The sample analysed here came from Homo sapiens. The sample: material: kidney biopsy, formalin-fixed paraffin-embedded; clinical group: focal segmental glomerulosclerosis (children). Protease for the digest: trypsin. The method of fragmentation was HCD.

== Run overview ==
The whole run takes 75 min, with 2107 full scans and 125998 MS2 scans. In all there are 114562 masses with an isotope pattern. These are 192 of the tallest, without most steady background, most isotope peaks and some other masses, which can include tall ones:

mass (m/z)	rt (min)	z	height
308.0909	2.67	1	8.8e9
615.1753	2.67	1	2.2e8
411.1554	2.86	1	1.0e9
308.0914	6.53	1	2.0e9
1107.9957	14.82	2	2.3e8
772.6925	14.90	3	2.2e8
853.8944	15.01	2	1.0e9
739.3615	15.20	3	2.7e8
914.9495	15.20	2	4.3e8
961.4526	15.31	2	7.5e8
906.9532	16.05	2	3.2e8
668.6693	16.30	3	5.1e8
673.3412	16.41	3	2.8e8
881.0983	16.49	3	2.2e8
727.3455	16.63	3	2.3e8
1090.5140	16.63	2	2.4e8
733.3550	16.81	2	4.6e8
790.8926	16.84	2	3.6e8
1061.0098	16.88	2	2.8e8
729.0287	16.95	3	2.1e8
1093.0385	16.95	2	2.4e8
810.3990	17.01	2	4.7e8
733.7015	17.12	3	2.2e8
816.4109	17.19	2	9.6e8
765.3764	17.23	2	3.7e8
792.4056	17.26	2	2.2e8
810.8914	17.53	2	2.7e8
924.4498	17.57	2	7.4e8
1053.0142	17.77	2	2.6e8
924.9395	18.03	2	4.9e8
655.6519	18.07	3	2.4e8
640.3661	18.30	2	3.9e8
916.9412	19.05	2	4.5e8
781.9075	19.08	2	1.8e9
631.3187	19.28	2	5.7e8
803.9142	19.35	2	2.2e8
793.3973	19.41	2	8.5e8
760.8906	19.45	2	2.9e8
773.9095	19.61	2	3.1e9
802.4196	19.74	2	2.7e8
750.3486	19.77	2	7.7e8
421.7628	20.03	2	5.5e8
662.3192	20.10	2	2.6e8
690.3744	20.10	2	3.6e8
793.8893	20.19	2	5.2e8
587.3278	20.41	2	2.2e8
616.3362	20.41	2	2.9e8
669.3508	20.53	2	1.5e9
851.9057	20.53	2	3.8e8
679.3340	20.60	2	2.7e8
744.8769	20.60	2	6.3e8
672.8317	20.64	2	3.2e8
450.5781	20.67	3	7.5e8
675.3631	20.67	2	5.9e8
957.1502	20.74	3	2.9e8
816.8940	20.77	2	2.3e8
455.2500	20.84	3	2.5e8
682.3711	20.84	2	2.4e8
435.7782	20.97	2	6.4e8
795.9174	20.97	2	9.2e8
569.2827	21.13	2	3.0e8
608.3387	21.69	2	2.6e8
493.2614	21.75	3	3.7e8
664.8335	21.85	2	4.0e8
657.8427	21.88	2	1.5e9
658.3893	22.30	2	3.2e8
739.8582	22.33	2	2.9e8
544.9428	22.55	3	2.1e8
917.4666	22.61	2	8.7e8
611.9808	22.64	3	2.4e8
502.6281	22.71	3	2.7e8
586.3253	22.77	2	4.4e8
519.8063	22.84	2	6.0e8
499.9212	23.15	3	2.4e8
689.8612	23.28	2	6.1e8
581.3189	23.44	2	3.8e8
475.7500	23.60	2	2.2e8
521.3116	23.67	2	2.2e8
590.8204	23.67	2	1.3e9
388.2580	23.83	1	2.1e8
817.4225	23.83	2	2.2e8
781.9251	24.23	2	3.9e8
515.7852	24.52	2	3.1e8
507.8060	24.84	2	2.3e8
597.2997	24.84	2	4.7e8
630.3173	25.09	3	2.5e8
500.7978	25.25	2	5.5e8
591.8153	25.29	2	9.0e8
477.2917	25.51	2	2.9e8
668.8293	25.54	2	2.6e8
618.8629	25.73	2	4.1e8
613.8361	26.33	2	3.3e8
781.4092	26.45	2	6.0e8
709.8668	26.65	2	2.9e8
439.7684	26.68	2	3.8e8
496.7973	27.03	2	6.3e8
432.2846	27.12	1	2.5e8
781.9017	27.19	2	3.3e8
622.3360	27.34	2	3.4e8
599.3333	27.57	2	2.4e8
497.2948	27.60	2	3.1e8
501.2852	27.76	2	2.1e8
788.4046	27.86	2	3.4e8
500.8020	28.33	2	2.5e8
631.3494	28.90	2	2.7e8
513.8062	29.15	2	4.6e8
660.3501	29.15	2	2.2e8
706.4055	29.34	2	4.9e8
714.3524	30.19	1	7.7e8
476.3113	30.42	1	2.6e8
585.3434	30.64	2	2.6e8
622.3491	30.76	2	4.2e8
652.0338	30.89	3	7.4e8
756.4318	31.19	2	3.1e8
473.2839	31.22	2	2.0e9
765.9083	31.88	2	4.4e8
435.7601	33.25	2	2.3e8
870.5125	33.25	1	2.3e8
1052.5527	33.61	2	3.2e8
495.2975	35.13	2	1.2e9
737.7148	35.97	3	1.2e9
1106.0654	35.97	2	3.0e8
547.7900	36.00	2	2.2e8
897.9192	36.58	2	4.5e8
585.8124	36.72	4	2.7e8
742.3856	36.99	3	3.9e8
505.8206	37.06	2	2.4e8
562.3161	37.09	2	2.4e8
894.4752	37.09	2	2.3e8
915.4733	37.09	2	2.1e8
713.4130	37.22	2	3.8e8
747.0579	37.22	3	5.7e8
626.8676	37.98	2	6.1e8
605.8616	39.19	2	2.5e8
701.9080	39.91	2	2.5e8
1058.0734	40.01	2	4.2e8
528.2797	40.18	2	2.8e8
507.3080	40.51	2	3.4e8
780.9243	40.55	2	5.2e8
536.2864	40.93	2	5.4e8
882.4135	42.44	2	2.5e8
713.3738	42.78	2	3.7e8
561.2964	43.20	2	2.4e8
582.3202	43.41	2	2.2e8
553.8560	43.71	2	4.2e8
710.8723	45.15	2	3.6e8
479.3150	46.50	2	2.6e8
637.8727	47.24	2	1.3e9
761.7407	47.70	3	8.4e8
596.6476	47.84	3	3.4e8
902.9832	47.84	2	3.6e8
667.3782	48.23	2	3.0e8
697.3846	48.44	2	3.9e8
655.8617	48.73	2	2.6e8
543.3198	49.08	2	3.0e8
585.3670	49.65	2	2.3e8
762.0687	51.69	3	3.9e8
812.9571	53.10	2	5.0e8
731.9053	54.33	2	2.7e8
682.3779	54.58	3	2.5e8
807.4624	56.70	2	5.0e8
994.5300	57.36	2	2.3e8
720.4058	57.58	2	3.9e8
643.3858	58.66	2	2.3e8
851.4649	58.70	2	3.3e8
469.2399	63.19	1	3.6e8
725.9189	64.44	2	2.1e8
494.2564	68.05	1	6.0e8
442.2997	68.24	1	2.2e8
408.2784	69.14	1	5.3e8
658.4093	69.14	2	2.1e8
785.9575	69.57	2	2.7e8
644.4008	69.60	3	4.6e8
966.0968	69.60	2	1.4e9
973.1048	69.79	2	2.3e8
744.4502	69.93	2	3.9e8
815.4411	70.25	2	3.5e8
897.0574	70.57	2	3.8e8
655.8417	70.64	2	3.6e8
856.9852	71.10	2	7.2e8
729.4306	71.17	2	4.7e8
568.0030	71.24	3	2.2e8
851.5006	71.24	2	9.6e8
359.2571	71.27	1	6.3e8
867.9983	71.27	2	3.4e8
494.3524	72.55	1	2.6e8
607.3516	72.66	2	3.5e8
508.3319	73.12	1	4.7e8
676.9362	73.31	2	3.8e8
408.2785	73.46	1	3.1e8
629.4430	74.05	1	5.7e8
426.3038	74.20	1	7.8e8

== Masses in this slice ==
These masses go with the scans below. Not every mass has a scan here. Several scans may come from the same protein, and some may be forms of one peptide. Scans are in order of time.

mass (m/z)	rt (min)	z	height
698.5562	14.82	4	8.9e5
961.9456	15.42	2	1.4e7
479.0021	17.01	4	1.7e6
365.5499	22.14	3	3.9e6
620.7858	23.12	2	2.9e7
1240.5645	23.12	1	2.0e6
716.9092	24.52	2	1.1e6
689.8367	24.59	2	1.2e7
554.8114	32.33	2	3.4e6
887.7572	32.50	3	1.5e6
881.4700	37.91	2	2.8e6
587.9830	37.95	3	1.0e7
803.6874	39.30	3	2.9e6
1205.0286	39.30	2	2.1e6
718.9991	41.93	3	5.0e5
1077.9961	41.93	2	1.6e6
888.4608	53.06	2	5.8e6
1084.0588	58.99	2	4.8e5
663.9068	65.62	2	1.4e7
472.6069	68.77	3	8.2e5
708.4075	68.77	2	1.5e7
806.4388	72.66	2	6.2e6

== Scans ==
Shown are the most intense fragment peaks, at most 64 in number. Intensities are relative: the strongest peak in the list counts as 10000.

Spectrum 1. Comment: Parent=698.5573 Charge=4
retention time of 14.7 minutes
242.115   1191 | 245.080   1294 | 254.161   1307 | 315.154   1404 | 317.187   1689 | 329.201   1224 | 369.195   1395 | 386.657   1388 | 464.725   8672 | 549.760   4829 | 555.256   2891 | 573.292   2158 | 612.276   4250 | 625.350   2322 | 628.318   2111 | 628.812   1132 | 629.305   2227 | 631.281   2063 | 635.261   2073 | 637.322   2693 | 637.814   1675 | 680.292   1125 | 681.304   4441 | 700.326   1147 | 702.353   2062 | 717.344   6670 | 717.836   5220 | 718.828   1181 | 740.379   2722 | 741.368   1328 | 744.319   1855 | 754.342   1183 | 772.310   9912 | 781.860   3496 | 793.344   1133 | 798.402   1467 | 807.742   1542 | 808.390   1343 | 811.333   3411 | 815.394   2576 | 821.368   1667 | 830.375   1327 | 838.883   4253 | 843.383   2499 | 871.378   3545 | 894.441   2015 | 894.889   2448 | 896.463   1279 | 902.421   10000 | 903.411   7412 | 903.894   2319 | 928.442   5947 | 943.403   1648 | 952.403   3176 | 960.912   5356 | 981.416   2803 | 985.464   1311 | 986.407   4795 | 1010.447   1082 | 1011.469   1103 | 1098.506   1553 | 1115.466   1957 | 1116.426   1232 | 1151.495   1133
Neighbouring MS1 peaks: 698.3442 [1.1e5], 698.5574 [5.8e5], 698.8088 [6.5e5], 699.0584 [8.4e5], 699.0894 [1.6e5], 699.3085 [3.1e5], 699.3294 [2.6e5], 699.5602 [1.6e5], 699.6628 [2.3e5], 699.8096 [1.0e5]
Top candidate: RPDGEGC[Carbamidomethyl]VDENEC[Carbamidomethyl]QTK[Methyl]PGIC[Carbamidomethyl]ENGR
Match probability: 85%
Protein: Fibrillin-1 (FBN1, P35555)
Fragment annotation: int(DE) = 245.080, b2 = 254.161, b3 = 369.195, b7(2+) = 386.657, b5 = 555.256, y10(2+) = 573.292, b6 = 612.276, y11-H2O(2+) = 628.318, y11-NH3(2+) = 628.812, y5 = 635.261, y11(2+) = 637.322, y12(2+) = 717.344, b7 = 772.310, y13(2+) = 781.860, y14-NH3(2+) = 830.375, y14(2+) = 838.883, a8 = 843.383, b8 = 871.378, y15-NH3(2+) = 894.889, y8 = 902.421, y15(2+) = 903.411, y16-NH3(2+) = 952.403, y16(2+) = 960.912, b9 = 986.407, y17(2+) = 1010.447

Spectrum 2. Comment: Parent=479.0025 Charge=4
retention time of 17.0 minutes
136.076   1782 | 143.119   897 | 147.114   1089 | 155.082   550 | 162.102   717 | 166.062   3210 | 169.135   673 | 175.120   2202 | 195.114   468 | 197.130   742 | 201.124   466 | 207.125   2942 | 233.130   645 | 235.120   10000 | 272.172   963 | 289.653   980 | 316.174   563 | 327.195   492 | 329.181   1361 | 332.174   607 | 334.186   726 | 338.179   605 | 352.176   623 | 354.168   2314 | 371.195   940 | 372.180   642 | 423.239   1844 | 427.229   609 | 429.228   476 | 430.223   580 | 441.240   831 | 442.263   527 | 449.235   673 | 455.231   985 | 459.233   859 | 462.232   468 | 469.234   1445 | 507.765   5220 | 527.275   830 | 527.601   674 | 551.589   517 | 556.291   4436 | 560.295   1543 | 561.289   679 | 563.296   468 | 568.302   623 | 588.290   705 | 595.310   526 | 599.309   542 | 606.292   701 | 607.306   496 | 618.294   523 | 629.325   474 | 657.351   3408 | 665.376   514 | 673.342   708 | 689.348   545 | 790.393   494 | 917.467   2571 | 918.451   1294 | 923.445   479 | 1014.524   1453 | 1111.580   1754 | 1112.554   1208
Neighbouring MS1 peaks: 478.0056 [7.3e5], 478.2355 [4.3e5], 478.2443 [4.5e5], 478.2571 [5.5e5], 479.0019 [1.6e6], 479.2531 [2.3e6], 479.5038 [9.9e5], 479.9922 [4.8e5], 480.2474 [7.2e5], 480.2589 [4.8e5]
Top candidate: VPHPHPHPPPYPHFTR
Match probability: 99%
Protein: Scaffold attachment factor B2 (SAFB2, Q14151)
Fragment annotation: imm. Y = 136.076, a2 = 169.135, y1 = 175.120, int(PP) = 195.114, b2 = 197.130, int(PH-CO) = 207.125, int(PH) = 235.120, b3-H2O = 316.174, y5(2+) = 329.181, int(PHP) = 332.174, b3 = 334.186, y9(3+) = 371.195, int(HPH) = 372.180, y3 = 423.239, int(PHPP) = 429.228, b8-H2O(2+) = 441.240, y11(3+) = 449.235, int(PPPY) = 455.231, y7(2+) = 459.233, int(PHPH) = 469.234, y8(2+) = 507.765, y13(3+) = 527.275, y9(2+) = 556.291, y4 = 560.295, b5 = 568.302, y5 = 657.351, y11(2+) = 673.342, int(PHPPPY) = 689.348, y13(2+) = 790.393, y7 = 917.467, y8 = 1014.524, y9 = 1111.580

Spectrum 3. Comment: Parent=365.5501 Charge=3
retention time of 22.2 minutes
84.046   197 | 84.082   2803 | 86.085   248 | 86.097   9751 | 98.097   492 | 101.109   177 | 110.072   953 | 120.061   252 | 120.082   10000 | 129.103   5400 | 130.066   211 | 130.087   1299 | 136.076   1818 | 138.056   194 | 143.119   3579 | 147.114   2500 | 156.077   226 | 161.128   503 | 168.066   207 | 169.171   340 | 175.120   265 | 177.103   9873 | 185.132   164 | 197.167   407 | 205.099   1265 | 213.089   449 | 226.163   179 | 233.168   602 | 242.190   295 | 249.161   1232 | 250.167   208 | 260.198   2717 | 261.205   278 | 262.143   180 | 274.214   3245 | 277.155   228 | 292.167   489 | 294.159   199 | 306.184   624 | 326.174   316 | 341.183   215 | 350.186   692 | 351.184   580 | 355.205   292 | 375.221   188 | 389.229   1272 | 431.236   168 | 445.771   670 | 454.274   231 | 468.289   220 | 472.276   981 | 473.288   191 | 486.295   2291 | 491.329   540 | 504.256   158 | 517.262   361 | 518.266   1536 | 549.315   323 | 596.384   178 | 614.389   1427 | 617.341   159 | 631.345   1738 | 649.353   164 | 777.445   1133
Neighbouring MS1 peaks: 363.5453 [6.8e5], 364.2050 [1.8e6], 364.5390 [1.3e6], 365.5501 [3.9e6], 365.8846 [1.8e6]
Top candidate: GFIYK[Methyl]PDLK
Match probability: 75%
Alternative assignments: GFIYKPD[Methyl]LK (10%)
Protein: Fibrillin-1 (FBN1, P35555)
Fragment annotation (best match): imm. K-NH3 = 84.082, imm. L/I = 86.097, imm. F = 120.082, y1-H2O = 129.103, y1-NH3 = 130.087, imm. Y = 136.076, y1 = 147.114, a2 = 177.103, b2 = 205.099, int(PD) = 213.089, int(IY-CO) = 249.161, y2 = 260.198, int(IY) = 277.155, int(YK[Methyl]) = 306.184, int(PDL) = 326.174, y3 = 375.221, y6(2+) = 389.229, y7(2+) = 445.771, y4-H2O = 454.274, y4 = 472.276, y5-H2O = 596.384, y5 = 614.389, y6 = 777.445

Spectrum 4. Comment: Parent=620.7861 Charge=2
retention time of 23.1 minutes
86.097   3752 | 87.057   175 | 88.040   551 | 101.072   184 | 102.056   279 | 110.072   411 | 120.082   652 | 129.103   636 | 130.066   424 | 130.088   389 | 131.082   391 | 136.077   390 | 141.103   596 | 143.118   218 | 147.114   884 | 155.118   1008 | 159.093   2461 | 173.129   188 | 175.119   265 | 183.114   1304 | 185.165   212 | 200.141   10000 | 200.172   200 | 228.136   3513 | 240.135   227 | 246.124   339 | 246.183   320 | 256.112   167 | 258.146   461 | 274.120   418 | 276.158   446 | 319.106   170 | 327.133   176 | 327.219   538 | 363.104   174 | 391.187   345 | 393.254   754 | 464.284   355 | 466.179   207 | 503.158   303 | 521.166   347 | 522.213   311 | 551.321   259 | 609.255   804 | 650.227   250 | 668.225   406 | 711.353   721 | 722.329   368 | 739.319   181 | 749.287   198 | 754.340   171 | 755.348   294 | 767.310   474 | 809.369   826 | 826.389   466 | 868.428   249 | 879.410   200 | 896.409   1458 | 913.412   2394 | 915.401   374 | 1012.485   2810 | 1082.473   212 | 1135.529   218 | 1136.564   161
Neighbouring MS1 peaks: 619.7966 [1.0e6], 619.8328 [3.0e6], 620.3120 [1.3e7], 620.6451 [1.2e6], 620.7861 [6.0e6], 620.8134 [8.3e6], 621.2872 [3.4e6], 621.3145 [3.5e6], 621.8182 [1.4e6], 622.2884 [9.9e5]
Top candidate: ASWSSLSMDEK
Match probability: 99%
Protein: Cytochrome c oxidase subunit 4 isoform 1, mitochondrial (COX4I1, P13073)
Fragment annotation: imm. L/I = 86.097, imm. D = 88.040, imm. E = 102.056, y1-H2O = 129.103, y1-NH3 = 130.088, a2 = 131.082, y1 = 147.114, imm. W = 159.093, y2-H2O = 258.146, y2 = 276.158, y3 = 391.187, y4 = 522.213, y5 = 609.255, y6 = 722.329, y7 = 809.369, y8 = 896.409, y9 = 1082.473
Likely also present: NIVSDC[Carbamidomethyl]SAFVK (2+, m/z 620.31): b2 = 228.136, y2 = 246.183, y4 = 464.284, y5 = 551.321, y6 = 711.353, y8 = 913.412

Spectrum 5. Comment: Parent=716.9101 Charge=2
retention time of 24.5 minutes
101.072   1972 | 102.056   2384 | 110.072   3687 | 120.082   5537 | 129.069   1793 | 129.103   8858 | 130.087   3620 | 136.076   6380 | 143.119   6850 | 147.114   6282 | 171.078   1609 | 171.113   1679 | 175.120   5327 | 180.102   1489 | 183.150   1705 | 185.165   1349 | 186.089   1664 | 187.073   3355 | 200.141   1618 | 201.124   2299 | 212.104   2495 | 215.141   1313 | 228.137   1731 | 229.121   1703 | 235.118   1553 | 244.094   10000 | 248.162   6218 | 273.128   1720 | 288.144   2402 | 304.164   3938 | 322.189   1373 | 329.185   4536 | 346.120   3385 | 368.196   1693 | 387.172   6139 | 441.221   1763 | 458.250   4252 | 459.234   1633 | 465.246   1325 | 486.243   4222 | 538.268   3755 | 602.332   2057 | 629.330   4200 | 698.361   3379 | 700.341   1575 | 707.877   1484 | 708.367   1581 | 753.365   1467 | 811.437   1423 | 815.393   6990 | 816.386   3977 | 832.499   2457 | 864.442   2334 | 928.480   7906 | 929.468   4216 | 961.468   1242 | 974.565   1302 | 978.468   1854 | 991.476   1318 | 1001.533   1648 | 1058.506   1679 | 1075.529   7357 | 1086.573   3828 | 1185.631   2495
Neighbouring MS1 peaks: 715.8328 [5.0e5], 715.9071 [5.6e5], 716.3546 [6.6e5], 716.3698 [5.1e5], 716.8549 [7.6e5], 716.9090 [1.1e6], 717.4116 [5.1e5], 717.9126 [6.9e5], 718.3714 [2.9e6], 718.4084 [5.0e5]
Top candidate: GQC[Carbamidomethyl]IK[Methyl]PLFGAVTK
Match probability: 85%
Protein: Fibrillin-1 (FBN1, P35555)
Fragment annotation: imm. Q = 101.072, imm. F = 120.082, y1-H2O = 129.103, y1-NH3 = 130.087, y1 = 147.114, b2 = 186.089, y2 = 248.162, b3 = 346.120, b6 = 698.361, y8 = 832.499, b10 = 1086.573, b11 = 1185.631

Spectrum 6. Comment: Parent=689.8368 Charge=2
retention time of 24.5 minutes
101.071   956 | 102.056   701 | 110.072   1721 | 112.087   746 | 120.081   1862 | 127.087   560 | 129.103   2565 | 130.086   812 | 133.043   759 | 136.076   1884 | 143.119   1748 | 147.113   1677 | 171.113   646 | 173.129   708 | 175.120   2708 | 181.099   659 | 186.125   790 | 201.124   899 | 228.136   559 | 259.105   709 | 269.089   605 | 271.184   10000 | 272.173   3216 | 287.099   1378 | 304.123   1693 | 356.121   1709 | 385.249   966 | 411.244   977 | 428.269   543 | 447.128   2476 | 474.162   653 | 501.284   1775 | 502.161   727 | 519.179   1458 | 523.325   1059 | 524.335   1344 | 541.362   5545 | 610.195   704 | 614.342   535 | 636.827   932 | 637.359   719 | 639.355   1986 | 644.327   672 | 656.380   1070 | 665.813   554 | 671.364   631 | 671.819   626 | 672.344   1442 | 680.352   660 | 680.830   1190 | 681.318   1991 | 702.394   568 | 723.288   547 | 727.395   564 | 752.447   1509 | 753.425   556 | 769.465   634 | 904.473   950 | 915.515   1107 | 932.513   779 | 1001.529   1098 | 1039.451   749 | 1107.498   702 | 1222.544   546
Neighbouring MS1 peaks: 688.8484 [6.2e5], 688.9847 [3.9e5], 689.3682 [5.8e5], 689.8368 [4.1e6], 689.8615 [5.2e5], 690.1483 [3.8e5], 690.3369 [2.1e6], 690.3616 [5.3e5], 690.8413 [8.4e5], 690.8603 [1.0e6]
Top candidate: [Formyl]-SGNC[Carbamidomethyl]YLDIRPR
Match probability: 85%
Protein: Fibrillin-1 (FBN1, P35555)
Fragment annotation: imm. R-NH3 = 112.087, imm. C(cam) = 133.043, imm. Y = 136.076, y1 = 175.120, a3 = 259.105, b3-H2O = 269.089, y2 = 272.173, b3 = 287.099, y3-NH3 = 411.244, y3 = 428.269, b4 = 447.128, y4-NH3 = 524.335, y4 = 541.362, b5 = 610.195, y5-NH3 = 639.355, y5 = 656.380, p-H2O(2+) = 680.830, p-NH3(2+) = 681.318, b6 = 723.288, y6-NH3 = 752.447, y6 = 769.465, y7-NH3 = 915.515, y7 = 932.513, b9 = 1107.498

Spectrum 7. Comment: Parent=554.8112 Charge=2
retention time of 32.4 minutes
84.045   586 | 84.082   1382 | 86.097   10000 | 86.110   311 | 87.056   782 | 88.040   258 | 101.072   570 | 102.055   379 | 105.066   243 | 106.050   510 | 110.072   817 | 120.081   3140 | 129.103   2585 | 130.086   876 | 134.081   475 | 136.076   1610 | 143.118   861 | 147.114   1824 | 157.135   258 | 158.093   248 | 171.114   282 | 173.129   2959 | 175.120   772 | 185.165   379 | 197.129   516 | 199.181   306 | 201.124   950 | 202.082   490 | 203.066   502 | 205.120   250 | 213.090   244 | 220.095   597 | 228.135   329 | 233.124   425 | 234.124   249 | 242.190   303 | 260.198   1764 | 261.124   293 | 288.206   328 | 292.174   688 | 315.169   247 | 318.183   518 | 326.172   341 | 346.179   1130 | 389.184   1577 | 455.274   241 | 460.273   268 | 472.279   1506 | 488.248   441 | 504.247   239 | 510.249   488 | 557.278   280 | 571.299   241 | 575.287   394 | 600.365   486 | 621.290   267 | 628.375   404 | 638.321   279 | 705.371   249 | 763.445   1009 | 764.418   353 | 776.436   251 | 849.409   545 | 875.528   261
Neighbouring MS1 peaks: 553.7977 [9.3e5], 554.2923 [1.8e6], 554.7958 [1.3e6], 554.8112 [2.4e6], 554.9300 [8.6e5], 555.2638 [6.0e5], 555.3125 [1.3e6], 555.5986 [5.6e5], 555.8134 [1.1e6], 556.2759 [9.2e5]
Top candidate: [Formyl]-GFIYKPDLK
Match probability: 85%
Protein: Fibrillin-1 (FBN1, P35555)
Fragment annotation: imm. K-NH3 = 84.082, imm. L/I = 86.097, imm. D = 88.040, imm. F = 120.081, y1-H2O = 129.103, y1-NH3 = 130.086, imm. Y = 136.076, y1 = 147.114, int(PD) = 213.090, y2-H2O = 242.190, y2 = 260.198, y5-NH3(2+) = 292.174, a3 = 318.183, int(PDL) = 326.172, b3 = 346.179, y4 = 472.279, int(YKPD) = 504.247, y5 = 600.365, y6 = 763.445, b7 = 849.409

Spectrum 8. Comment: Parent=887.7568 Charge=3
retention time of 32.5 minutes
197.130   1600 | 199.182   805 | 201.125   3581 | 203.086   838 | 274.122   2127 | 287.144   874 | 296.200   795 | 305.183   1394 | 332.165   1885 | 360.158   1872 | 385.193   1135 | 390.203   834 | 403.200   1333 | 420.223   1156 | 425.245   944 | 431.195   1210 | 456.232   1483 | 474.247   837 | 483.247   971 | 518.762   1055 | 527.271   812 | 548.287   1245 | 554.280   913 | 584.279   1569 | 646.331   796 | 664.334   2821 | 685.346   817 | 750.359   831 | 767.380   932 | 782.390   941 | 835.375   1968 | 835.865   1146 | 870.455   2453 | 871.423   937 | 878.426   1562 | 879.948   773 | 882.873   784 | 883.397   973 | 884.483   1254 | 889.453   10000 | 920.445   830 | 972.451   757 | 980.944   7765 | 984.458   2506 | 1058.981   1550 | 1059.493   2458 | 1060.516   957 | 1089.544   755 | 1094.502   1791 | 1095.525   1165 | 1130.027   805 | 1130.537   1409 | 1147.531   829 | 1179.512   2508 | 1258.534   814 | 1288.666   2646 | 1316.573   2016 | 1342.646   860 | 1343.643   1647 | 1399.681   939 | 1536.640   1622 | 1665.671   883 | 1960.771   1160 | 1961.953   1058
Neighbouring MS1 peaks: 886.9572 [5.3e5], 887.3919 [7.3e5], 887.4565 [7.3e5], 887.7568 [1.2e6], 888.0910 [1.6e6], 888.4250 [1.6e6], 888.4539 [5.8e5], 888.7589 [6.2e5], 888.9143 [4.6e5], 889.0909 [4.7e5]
Top candidate: SIMAAAGVPVVEGYHGEDQSDQC[Carbamidomethyl]LK
Match probability: 99%
Protein: Methylcrotonoyl-CoA carboxylase subunit alpha, mitochondrial (MCCC1, Q96RQ3)
Fragment annotation: b2 = 201.125, int(MAA) = 274.122, int(VPV) = 296.200, b3 = 332.165, b4-H2O = 385.193, b4 = 403.200, y3 = 420.223, y7-NH3(2+) = 431.195, b5-H2O = 456.232, b5 = 474.247, b6-H2O = 527.271, y4 = 548.287, b7-H2O = 584.279, y6 = 750.359, y15(2+) = 882.873, b18-H2O(2+) = 883.397, y17(2+) = 980.944, y19(2+) = 1058.981, y20(2+) = 1094.502, y21(2+) = 1130.027, y21(2+)+i = 1130.537, y10 = 1179.512, y11 = 1316.573, y13 = 1536.640, y14 = 1665.671

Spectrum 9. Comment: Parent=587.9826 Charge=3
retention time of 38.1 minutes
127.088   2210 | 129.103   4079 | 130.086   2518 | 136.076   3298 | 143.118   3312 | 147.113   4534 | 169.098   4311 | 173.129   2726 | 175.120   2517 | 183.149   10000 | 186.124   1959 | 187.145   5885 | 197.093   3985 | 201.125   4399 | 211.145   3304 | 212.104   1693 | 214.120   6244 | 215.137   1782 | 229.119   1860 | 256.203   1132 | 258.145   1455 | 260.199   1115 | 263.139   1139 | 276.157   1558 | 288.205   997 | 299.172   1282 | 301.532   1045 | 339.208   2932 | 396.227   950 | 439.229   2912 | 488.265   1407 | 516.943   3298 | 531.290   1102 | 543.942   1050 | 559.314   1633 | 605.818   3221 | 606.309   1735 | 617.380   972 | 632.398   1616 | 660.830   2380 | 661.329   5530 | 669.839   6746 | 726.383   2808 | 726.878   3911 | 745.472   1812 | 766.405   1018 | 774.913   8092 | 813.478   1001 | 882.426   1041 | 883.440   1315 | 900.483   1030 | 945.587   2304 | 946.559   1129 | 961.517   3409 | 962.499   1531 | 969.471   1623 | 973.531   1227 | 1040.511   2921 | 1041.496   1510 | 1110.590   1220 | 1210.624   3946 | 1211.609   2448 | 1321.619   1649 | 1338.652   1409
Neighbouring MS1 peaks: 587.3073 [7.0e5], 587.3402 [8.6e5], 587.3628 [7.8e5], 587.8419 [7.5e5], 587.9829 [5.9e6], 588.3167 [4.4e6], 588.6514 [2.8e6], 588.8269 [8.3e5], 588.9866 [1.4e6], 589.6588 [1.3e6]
Top candidate: VNPIQGLASK[Methyl]WDYEK
Match probability: 70%
Alternative assignments: VNPIQGLASKWD[Methyl]YEK (20%)
Protein: Cytochrome c oxidase subunit 4 isoform 1, mitochondrial (COX4I1, P13073)
Fragment annotation (best match): y1-H2O = 129.103, y1-NH3 = 130.086, imm. Y = 136.076, y1 = 147.113, int(PI-CO) = 183.149, a2 = 186.124, b2-NH3 = 197.093, int(PI) = 211.145, int(NP) = 212.104, b2 = 214.120, y2-H2O = 258.145, y2 = 276.157, int(IQG) = 299.172, int(PIQG) = 396.227, y13(3+) = 516.943, y10(2+) = 605.818, y11-H2O(2+) = 660.830, y11-NH3(2+) = 661.329, y11(2+) = 669.839, y12(2+) = 726.383, y12(2+)+i = 726.878, y13-NH3(2+) = 766.405, y13(2+) = 774.913, y6 = 882.426, y7 = 969.471, y8 = 1040.511, y10 = 1210.624, y11 = 1338.652

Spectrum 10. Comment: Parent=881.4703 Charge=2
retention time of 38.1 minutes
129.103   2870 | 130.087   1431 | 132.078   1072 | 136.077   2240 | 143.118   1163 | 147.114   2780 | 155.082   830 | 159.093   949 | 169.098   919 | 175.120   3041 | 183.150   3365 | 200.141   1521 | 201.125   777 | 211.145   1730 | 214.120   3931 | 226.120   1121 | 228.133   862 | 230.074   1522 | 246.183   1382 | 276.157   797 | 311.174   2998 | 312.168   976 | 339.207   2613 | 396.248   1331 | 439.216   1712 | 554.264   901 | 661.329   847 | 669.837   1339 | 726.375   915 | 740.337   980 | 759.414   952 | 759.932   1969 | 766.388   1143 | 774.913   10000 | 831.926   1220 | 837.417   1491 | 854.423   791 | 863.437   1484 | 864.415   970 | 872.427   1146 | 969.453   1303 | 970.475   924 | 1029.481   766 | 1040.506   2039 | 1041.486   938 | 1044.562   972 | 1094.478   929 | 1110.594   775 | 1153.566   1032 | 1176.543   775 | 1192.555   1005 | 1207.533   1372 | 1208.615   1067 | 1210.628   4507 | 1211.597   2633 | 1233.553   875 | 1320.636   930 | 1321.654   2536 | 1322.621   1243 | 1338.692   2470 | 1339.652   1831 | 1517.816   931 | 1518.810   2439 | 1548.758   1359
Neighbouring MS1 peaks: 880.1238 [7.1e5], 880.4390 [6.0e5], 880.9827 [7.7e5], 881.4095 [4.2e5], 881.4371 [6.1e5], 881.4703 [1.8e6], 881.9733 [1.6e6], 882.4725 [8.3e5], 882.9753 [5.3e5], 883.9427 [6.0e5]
Top candidate: VNPIQGLASK[Methyl]WDYEK
Match probability: 85%
Protein: Cytochrome c oxidase subunit 4 isoform 1, mitochondrial (COX4I1, P13073)
Fragment annotation: y1-H2O = 129.103, y1-NH3 = 130.087, imm. Y = 136.077, y1 = 147.114, imm. W = 159.093, int(PI-CO) = 183.150, int(PI) = 211.145, b2 = 214.120, y2 = 276.157, b3 = 311.174, int(PIQ) = 339.207, y3 = 439.216, y11-NH3(2+) = 661.329, y11(2+) = 669.837, y12(2+) = 726.375, y5 = 740.337, y13-NH3(2+) = 766.388, y13(2+) = 774.913, y14(2+) = 831.926, y6-H2O = 864.415, y7 = 969.453, y8 = 1040.506, y9 = 1153.566, y10 = 1210.628, y11-H2O = 1320.636, y11-NH3 = 1321.654, y11 = 1338.692

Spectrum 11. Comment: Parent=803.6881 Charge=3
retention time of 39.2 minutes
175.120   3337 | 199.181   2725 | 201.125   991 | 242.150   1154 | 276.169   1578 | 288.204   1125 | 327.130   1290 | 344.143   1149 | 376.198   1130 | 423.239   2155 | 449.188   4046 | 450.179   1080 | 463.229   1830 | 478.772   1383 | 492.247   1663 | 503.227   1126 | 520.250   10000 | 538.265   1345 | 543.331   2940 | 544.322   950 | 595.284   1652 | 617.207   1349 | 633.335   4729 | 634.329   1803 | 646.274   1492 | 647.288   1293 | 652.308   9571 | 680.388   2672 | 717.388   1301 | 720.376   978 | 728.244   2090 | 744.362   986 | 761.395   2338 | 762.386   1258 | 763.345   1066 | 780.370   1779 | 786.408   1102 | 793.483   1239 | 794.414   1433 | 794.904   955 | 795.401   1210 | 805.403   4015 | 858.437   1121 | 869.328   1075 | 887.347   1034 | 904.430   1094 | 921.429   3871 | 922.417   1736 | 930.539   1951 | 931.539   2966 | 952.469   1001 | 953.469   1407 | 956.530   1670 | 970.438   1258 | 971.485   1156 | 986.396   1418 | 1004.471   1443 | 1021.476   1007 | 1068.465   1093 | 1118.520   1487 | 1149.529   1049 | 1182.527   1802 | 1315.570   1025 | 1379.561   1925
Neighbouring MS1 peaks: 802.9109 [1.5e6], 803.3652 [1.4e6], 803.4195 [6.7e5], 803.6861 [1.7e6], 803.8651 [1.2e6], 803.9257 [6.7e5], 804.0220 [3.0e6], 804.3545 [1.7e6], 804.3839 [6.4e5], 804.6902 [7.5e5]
Top candidate: EGYC[Carbamidomethyl]FTEVLQNM[Oxidation]C[Carbamidomethyl]QIGSSNR
Match probability: 90%
Protein: Fibrillin-1 (FBN1, P35555)
Fragment annotation: y1 = 175.120, y3 = 376.198, y4 = 463.229, y5-NH3 = 503.227, y5 = 520.250, y6 = 633.335, y7-NH3 = 744.362, y7 = 761.395, y8 = 921.429, b8 = 986.396, y9-CH4SO = 1004.471, y9 = 1068.465

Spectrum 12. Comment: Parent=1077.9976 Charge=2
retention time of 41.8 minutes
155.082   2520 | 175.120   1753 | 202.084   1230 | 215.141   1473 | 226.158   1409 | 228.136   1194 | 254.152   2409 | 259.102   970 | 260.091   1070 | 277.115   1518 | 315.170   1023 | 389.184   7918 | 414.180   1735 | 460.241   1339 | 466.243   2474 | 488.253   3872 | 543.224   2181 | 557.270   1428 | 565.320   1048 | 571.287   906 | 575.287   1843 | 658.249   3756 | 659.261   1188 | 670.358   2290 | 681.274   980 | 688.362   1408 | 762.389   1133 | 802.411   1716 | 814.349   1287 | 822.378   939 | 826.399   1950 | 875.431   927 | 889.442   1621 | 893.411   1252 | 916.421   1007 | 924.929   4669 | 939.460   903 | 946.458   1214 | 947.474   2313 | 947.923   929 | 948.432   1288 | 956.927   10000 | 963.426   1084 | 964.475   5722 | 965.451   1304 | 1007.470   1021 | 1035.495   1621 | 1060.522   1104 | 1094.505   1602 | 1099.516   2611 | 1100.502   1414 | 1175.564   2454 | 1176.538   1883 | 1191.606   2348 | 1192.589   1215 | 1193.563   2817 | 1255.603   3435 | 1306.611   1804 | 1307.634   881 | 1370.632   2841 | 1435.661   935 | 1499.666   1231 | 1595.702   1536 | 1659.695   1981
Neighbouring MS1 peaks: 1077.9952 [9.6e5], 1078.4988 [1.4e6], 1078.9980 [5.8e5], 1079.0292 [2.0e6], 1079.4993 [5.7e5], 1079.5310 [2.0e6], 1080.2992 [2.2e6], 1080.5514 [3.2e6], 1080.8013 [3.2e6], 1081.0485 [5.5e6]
Top candidate: EIPGVC[Carbamidomethyl]EN[Deamidated]GVC[Carbamidomethyl]INM[Oxidation]VGSFR
Match probability: 99%
Protein: Fibrillin-1 (FBN1, P35555)
Fragment annotation: y1 = 175.120, a2 = 215.141, int(PGV) = 254.152, y4 = 466.243, int(PGVC[Carbamidomethyl]E) = 543.224, y5 = 565.320, y7-CH4SO = 762.389, y7 = 826.399, y17-CH4SO(2+) = 924.929, y8 = 939.460, y17-H2O(2+) = 947.923, y17-NH3(2+) = 948.432, y17(2+) = 956.927, y9 = 1099.516, y11-CH4SO = 1191.606, y11 = 1255.603, y12 = 1370.632, y13 = 1499.666, y14-CH4SO = 1595.702, y14 = 1659.695

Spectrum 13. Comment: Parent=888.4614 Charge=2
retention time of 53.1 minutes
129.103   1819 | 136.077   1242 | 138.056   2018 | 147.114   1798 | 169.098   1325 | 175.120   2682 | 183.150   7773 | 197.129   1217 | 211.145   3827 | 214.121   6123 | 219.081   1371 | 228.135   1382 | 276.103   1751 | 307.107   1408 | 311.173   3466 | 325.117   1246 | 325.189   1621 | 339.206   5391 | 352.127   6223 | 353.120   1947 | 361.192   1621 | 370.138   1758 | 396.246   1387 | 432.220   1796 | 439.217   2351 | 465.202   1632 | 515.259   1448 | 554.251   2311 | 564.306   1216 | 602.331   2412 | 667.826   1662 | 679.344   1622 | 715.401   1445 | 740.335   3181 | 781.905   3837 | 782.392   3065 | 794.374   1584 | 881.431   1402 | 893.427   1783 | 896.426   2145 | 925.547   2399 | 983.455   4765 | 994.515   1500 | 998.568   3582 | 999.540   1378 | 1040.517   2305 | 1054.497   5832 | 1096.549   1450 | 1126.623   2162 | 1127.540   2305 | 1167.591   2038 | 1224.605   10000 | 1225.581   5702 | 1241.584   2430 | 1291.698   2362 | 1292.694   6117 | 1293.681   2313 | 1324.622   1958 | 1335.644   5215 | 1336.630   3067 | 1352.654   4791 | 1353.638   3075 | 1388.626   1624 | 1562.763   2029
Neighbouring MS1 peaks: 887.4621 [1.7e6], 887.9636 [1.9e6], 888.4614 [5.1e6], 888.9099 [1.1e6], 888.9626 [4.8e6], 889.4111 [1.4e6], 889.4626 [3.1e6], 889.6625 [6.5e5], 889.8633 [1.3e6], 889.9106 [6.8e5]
Compared with scan 10, this peptide measures about 13.98 Da heavier. Shared peaks include that scan's b2, b3, y1, y3 and y5. Moved by the same mass, divided by the ion's charge: scan 10's y7 to 983.455, y8 to 1054.497, y10 to 1224.605, y11 to 1352.654, y13(2+) to 781.905.
Top candidate: VNPIQGLASK[Formyl]WDYEK
Match probability: 90%
Protein: Cytochrome c oxidase subunit 4 isoform 1, mitochondrial (COX4I1, P13073)
Fragment annotation: y1-H2O = 129.103, imm. Y = 136.077, y1 = 147.114, b2 = 214.121, b3 = 311.173, int(NPI) = 325.189, int(PIQ) = 339.206, y3 = 439.217, y4 = 554.251, y11-H2O(2+) = 667.826, y5 = 740.335, y13(2+) = 781.905, y6 = 896.426, y7 = 983.455, y8 = 1054.497, y9 = 1167.591, y10 = 1224.605, y11-NH3 = 1335.644, y11 = 1352.654

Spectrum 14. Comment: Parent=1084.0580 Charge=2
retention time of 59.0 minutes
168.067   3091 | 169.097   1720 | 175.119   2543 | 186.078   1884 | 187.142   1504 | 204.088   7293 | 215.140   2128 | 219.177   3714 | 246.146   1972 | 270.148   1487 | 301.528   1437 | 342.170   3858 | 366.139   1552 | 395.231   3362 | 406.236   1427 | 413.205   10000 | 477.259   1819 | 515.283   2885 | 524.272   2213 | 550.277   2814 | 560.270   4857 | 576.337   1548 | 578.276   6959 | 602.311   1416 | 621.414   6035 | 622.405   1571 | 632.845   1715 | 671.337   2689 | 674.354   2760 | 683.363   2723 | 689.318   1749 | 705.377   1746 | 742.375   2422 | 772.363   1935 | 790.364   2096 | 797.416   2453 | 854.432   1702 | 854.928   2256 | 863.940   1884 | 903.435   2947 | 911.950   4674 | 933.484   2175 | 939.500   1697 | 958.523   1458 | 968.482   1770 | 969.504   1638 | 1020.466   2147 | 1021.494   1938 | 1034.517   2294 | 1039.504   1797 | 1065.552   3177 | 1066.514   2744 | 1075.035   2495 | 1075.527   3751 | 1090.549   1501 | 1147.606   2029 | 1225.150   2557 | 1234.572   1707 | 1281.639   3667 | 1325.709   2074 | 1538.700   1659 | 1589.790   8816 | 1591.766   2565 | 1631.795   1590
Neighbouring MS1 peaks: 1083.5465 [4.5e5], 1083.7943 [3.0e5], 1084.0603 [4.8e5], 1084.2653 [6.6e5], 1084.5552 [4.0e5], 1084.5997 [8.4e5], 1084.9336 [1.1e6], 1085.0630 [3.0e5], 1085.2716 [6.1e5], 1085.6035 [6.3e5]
Top candidate: C[Pyro-carbamidomethyl]LAIHPDMVTIATGQVAGTTK
Match probability: 35%
Protein: Echinoderm microtubule-associated protein-like 2 (EML2, O95834), if the peptide is right
Fragment annotation: y4 = 406.236, y5 = 477.259, y11-NH3(2+) = 515.283, b5-H2O = 560.270, y6 = 576.337, b5 = 578.276, b7 = 790.364, y17-H2O(2+) = 854.928, y17(2+) = 863.940, y10 = 933.484, b9 = 1020.466, p-H2O(2+) = 1075.035, p-NH3(2+) = 1075.527, b11 = 1234.572, y16 = 1589.790, b15 = 1591.766

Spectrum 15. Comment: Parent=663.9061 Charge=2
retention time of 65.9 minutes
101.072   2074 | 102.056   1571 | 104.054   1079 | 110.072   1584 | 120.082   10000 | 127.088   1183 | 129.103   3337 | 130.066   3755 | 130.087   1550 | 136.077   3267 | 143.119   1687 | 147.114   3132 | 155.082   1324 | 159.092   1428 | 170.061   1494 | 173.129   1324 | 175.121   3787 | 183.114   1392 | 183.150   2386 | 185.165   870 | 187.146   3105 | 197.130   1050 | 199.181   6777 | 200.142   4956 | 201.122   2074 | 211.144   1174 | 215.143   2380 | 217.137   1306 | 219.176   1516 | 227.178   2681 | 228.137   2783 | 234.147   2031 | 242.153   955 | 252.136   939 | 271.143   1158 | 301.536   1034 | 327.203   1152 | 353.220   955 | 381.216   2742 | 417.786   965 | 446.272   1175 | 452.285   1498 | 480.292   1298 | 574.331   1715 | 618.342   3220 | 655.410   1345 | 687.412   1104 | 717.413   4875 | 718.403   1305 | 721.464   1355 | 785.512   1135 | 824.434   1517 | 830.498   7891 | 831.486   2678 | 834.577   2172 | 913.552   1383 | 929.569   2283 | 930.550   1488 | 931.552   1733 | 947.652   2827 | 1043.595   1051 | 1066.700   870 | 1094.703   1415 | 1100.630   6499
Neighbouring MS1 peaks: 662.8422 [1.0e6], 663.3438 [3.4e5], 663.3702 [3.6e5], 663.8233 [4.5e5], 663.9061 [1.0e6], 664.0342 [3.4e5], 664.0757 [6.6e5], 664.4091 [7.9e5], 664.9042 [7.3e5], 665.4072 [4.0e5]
Top candidate: LLGNVLVC[Carbamidomethyl]VLAR
Match probability: 99%
Protein: Hemoglobin subunit delta (HBD, P02042) (or a close relative)
Fragment annotation: y1 = 175.121, a2 = 199.181, b2 = 227.178, int(GNV) = 271.143, int(NVL) = 327.203, b4-NH3 = 381.216, b5-NH3 = 480.292, y5 = 618.342, y6 = 717.413, y7 = 830.498, y8 = 929.569, y9 = 1043.595, y10 = 1100.630

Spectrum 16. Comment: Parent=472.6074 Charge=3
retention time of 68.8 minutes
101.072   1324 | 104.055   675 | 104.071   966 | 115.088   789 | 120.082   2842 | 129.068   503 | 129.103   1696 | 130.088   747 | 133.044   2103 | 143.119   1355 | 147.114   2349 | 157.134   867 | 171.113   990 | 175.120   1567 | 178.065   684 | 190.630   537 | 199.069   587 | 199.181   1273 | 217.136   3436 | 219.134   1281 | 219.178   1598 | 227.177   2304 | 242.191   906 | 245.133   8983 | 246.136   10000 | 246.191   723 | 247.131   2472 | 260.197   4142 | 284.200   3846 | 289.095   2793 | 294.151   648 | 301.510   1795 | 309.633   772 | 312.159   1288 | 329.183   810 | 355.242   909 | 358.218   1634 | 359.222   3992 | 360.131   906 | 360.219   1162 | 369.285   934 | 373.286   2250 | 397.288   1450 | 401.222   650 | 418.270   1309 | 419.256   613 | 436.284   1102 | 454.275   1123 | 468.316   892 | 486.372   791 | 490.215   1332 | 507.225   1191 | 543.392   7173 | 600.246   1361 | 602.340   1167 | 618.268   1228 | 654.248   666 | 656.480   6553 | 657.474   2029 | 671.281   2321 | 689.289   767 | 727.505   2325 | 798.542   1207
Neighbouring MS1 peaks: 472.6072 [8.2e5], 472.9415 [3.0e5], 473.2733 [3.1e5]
Top candidate: ESLC[Carbamidomethyl]QAALGLILK
Match probability: 99%
Protein: Methylcrotonoyl-CoA carboxylase subunit alpha, mitochondrial (MCCC1, Q96RQ3)
Fragment annotation: imm. Q = 101.072, y1-H2O = 129.103, y1-NH3 = 130.088, imm. C(cam) = 133.044, y1 = 147.114, b2-H2O = 199.069, y2 = 260.197, int(LGL) = 284.200, b3-H2O = 312.159, y3 = 373.286, y4 = 486.372, y5 = 543.392, b5-H2O = 600.246, b5 = 618.268, y6 = 656.480, b6-H2O = 671.281, b6 = 689.289, y7 = 727.505, y8 = 798.542

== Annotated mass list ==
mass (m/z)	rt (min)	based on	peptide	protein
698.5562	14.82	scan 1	RPDGEGC[Carbamidomethyl]VDENEC[Carbamidomethyl]QTK[Methyl]PGIC[Carbamidomethyl]ENGR	FBN1
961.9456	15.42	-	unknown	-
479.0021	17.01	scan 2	VPHPHPHPPPYPHFTR	SAFB2
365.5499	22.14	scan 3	GFIYK[Methyl]PDLK (site uncertain)	FBN1
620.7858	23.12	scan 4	ASWSSLSMDEK	COX4I1
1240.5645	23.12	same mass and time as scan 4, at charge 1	ASWSSLSMDEK	COX4I1
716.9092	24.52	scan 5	GQC[Carbamidomethyl]IK[Methyl]PLFGAVTK	FBN1
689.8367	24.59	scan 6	[Formyl]-SGNC[Carbamidomethyl]YLDIRPR	FBN1
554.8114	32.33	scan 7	[Formyl]-GFIYKPDLK	FBN1
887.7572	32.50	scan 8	SIMAAAGVPVVEGYHGEDQSDQC[Carbamidomethyl]LK	MCCC1
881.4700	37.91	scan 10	VNPIQGLASK[Methyl]WDYEK	COX4I1
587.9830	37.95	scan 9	VNPIQGLASK[Methyl]WDYEK (site uncertain)	COX4I1
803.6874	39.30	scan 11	EGYC[Carbamidomethyl]FTEVLQNM[Oxidation]C[Carbamidomethyl]QIGSSNR	FBN1
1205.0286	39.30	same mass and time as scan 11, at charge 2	EGYC[Carbamidomethyl]FTEVLQNM[Oxidation]C[Carbamidomethyl]QIGSSNR	FBN1
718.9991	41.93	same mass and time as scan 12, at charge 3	EIPGVC[Carbamidomethyl]EN[Deamidated]GVC[Carbamidomethyl]INM[Oxidation]VGSFR	FBN1
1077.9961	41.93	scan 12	EIPGVC[Carbamidomethyl]EN[Deamidated]GVC[Carbamidomethyl]INM[Oxidation]VGSFR	FBN1
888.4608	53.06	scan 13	VNPIQGLASK[Formyl]WDYEK	COX4I1
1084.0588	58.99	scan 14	C[Pyro-carbamidomethyl]LAIHPDMVTIATGQVAGTTK (only a guess)	EML2, if the peptide is right
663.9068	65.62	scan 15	LLGNVLVC[Carbamidomethyl]VLAR	HBD (or a close relative)
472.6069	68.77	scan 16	ESLC[Carbamidomethyl]QAALGLILK	MCCC1
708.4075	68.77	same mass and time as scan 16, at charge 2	ESLC[Carbamidomethyl]QAALGLILK	MCCC1
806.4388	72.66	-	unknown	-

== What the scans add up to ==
- Scans 1, 3, 5, 6, 7, 11 and 12: 6 peptides of Fibrillin-1 (FBN1, P35555). These scans cover residues 668-680, 795-803, 1531-1541, 1772-1790, 2283-2306 and 2336-2355 of its 2871 residues.
- Scans 4, 9, 10 and 13: 2 peptides of Cytochrome c oxidase subunit 4 isoform 1, mitochondrial (COX4I1, P13073). These scans cover residues 68-78 and 150-164 of its 169 residues.
- Scans 8 and 16: 2 peptides of Methylcrotonoyl-CoA carboxylase subunit alpha, mitochondrial (MCCC1, Q96RQ3). These scans cover residues 168-192 and 506-518 of its 725 residues.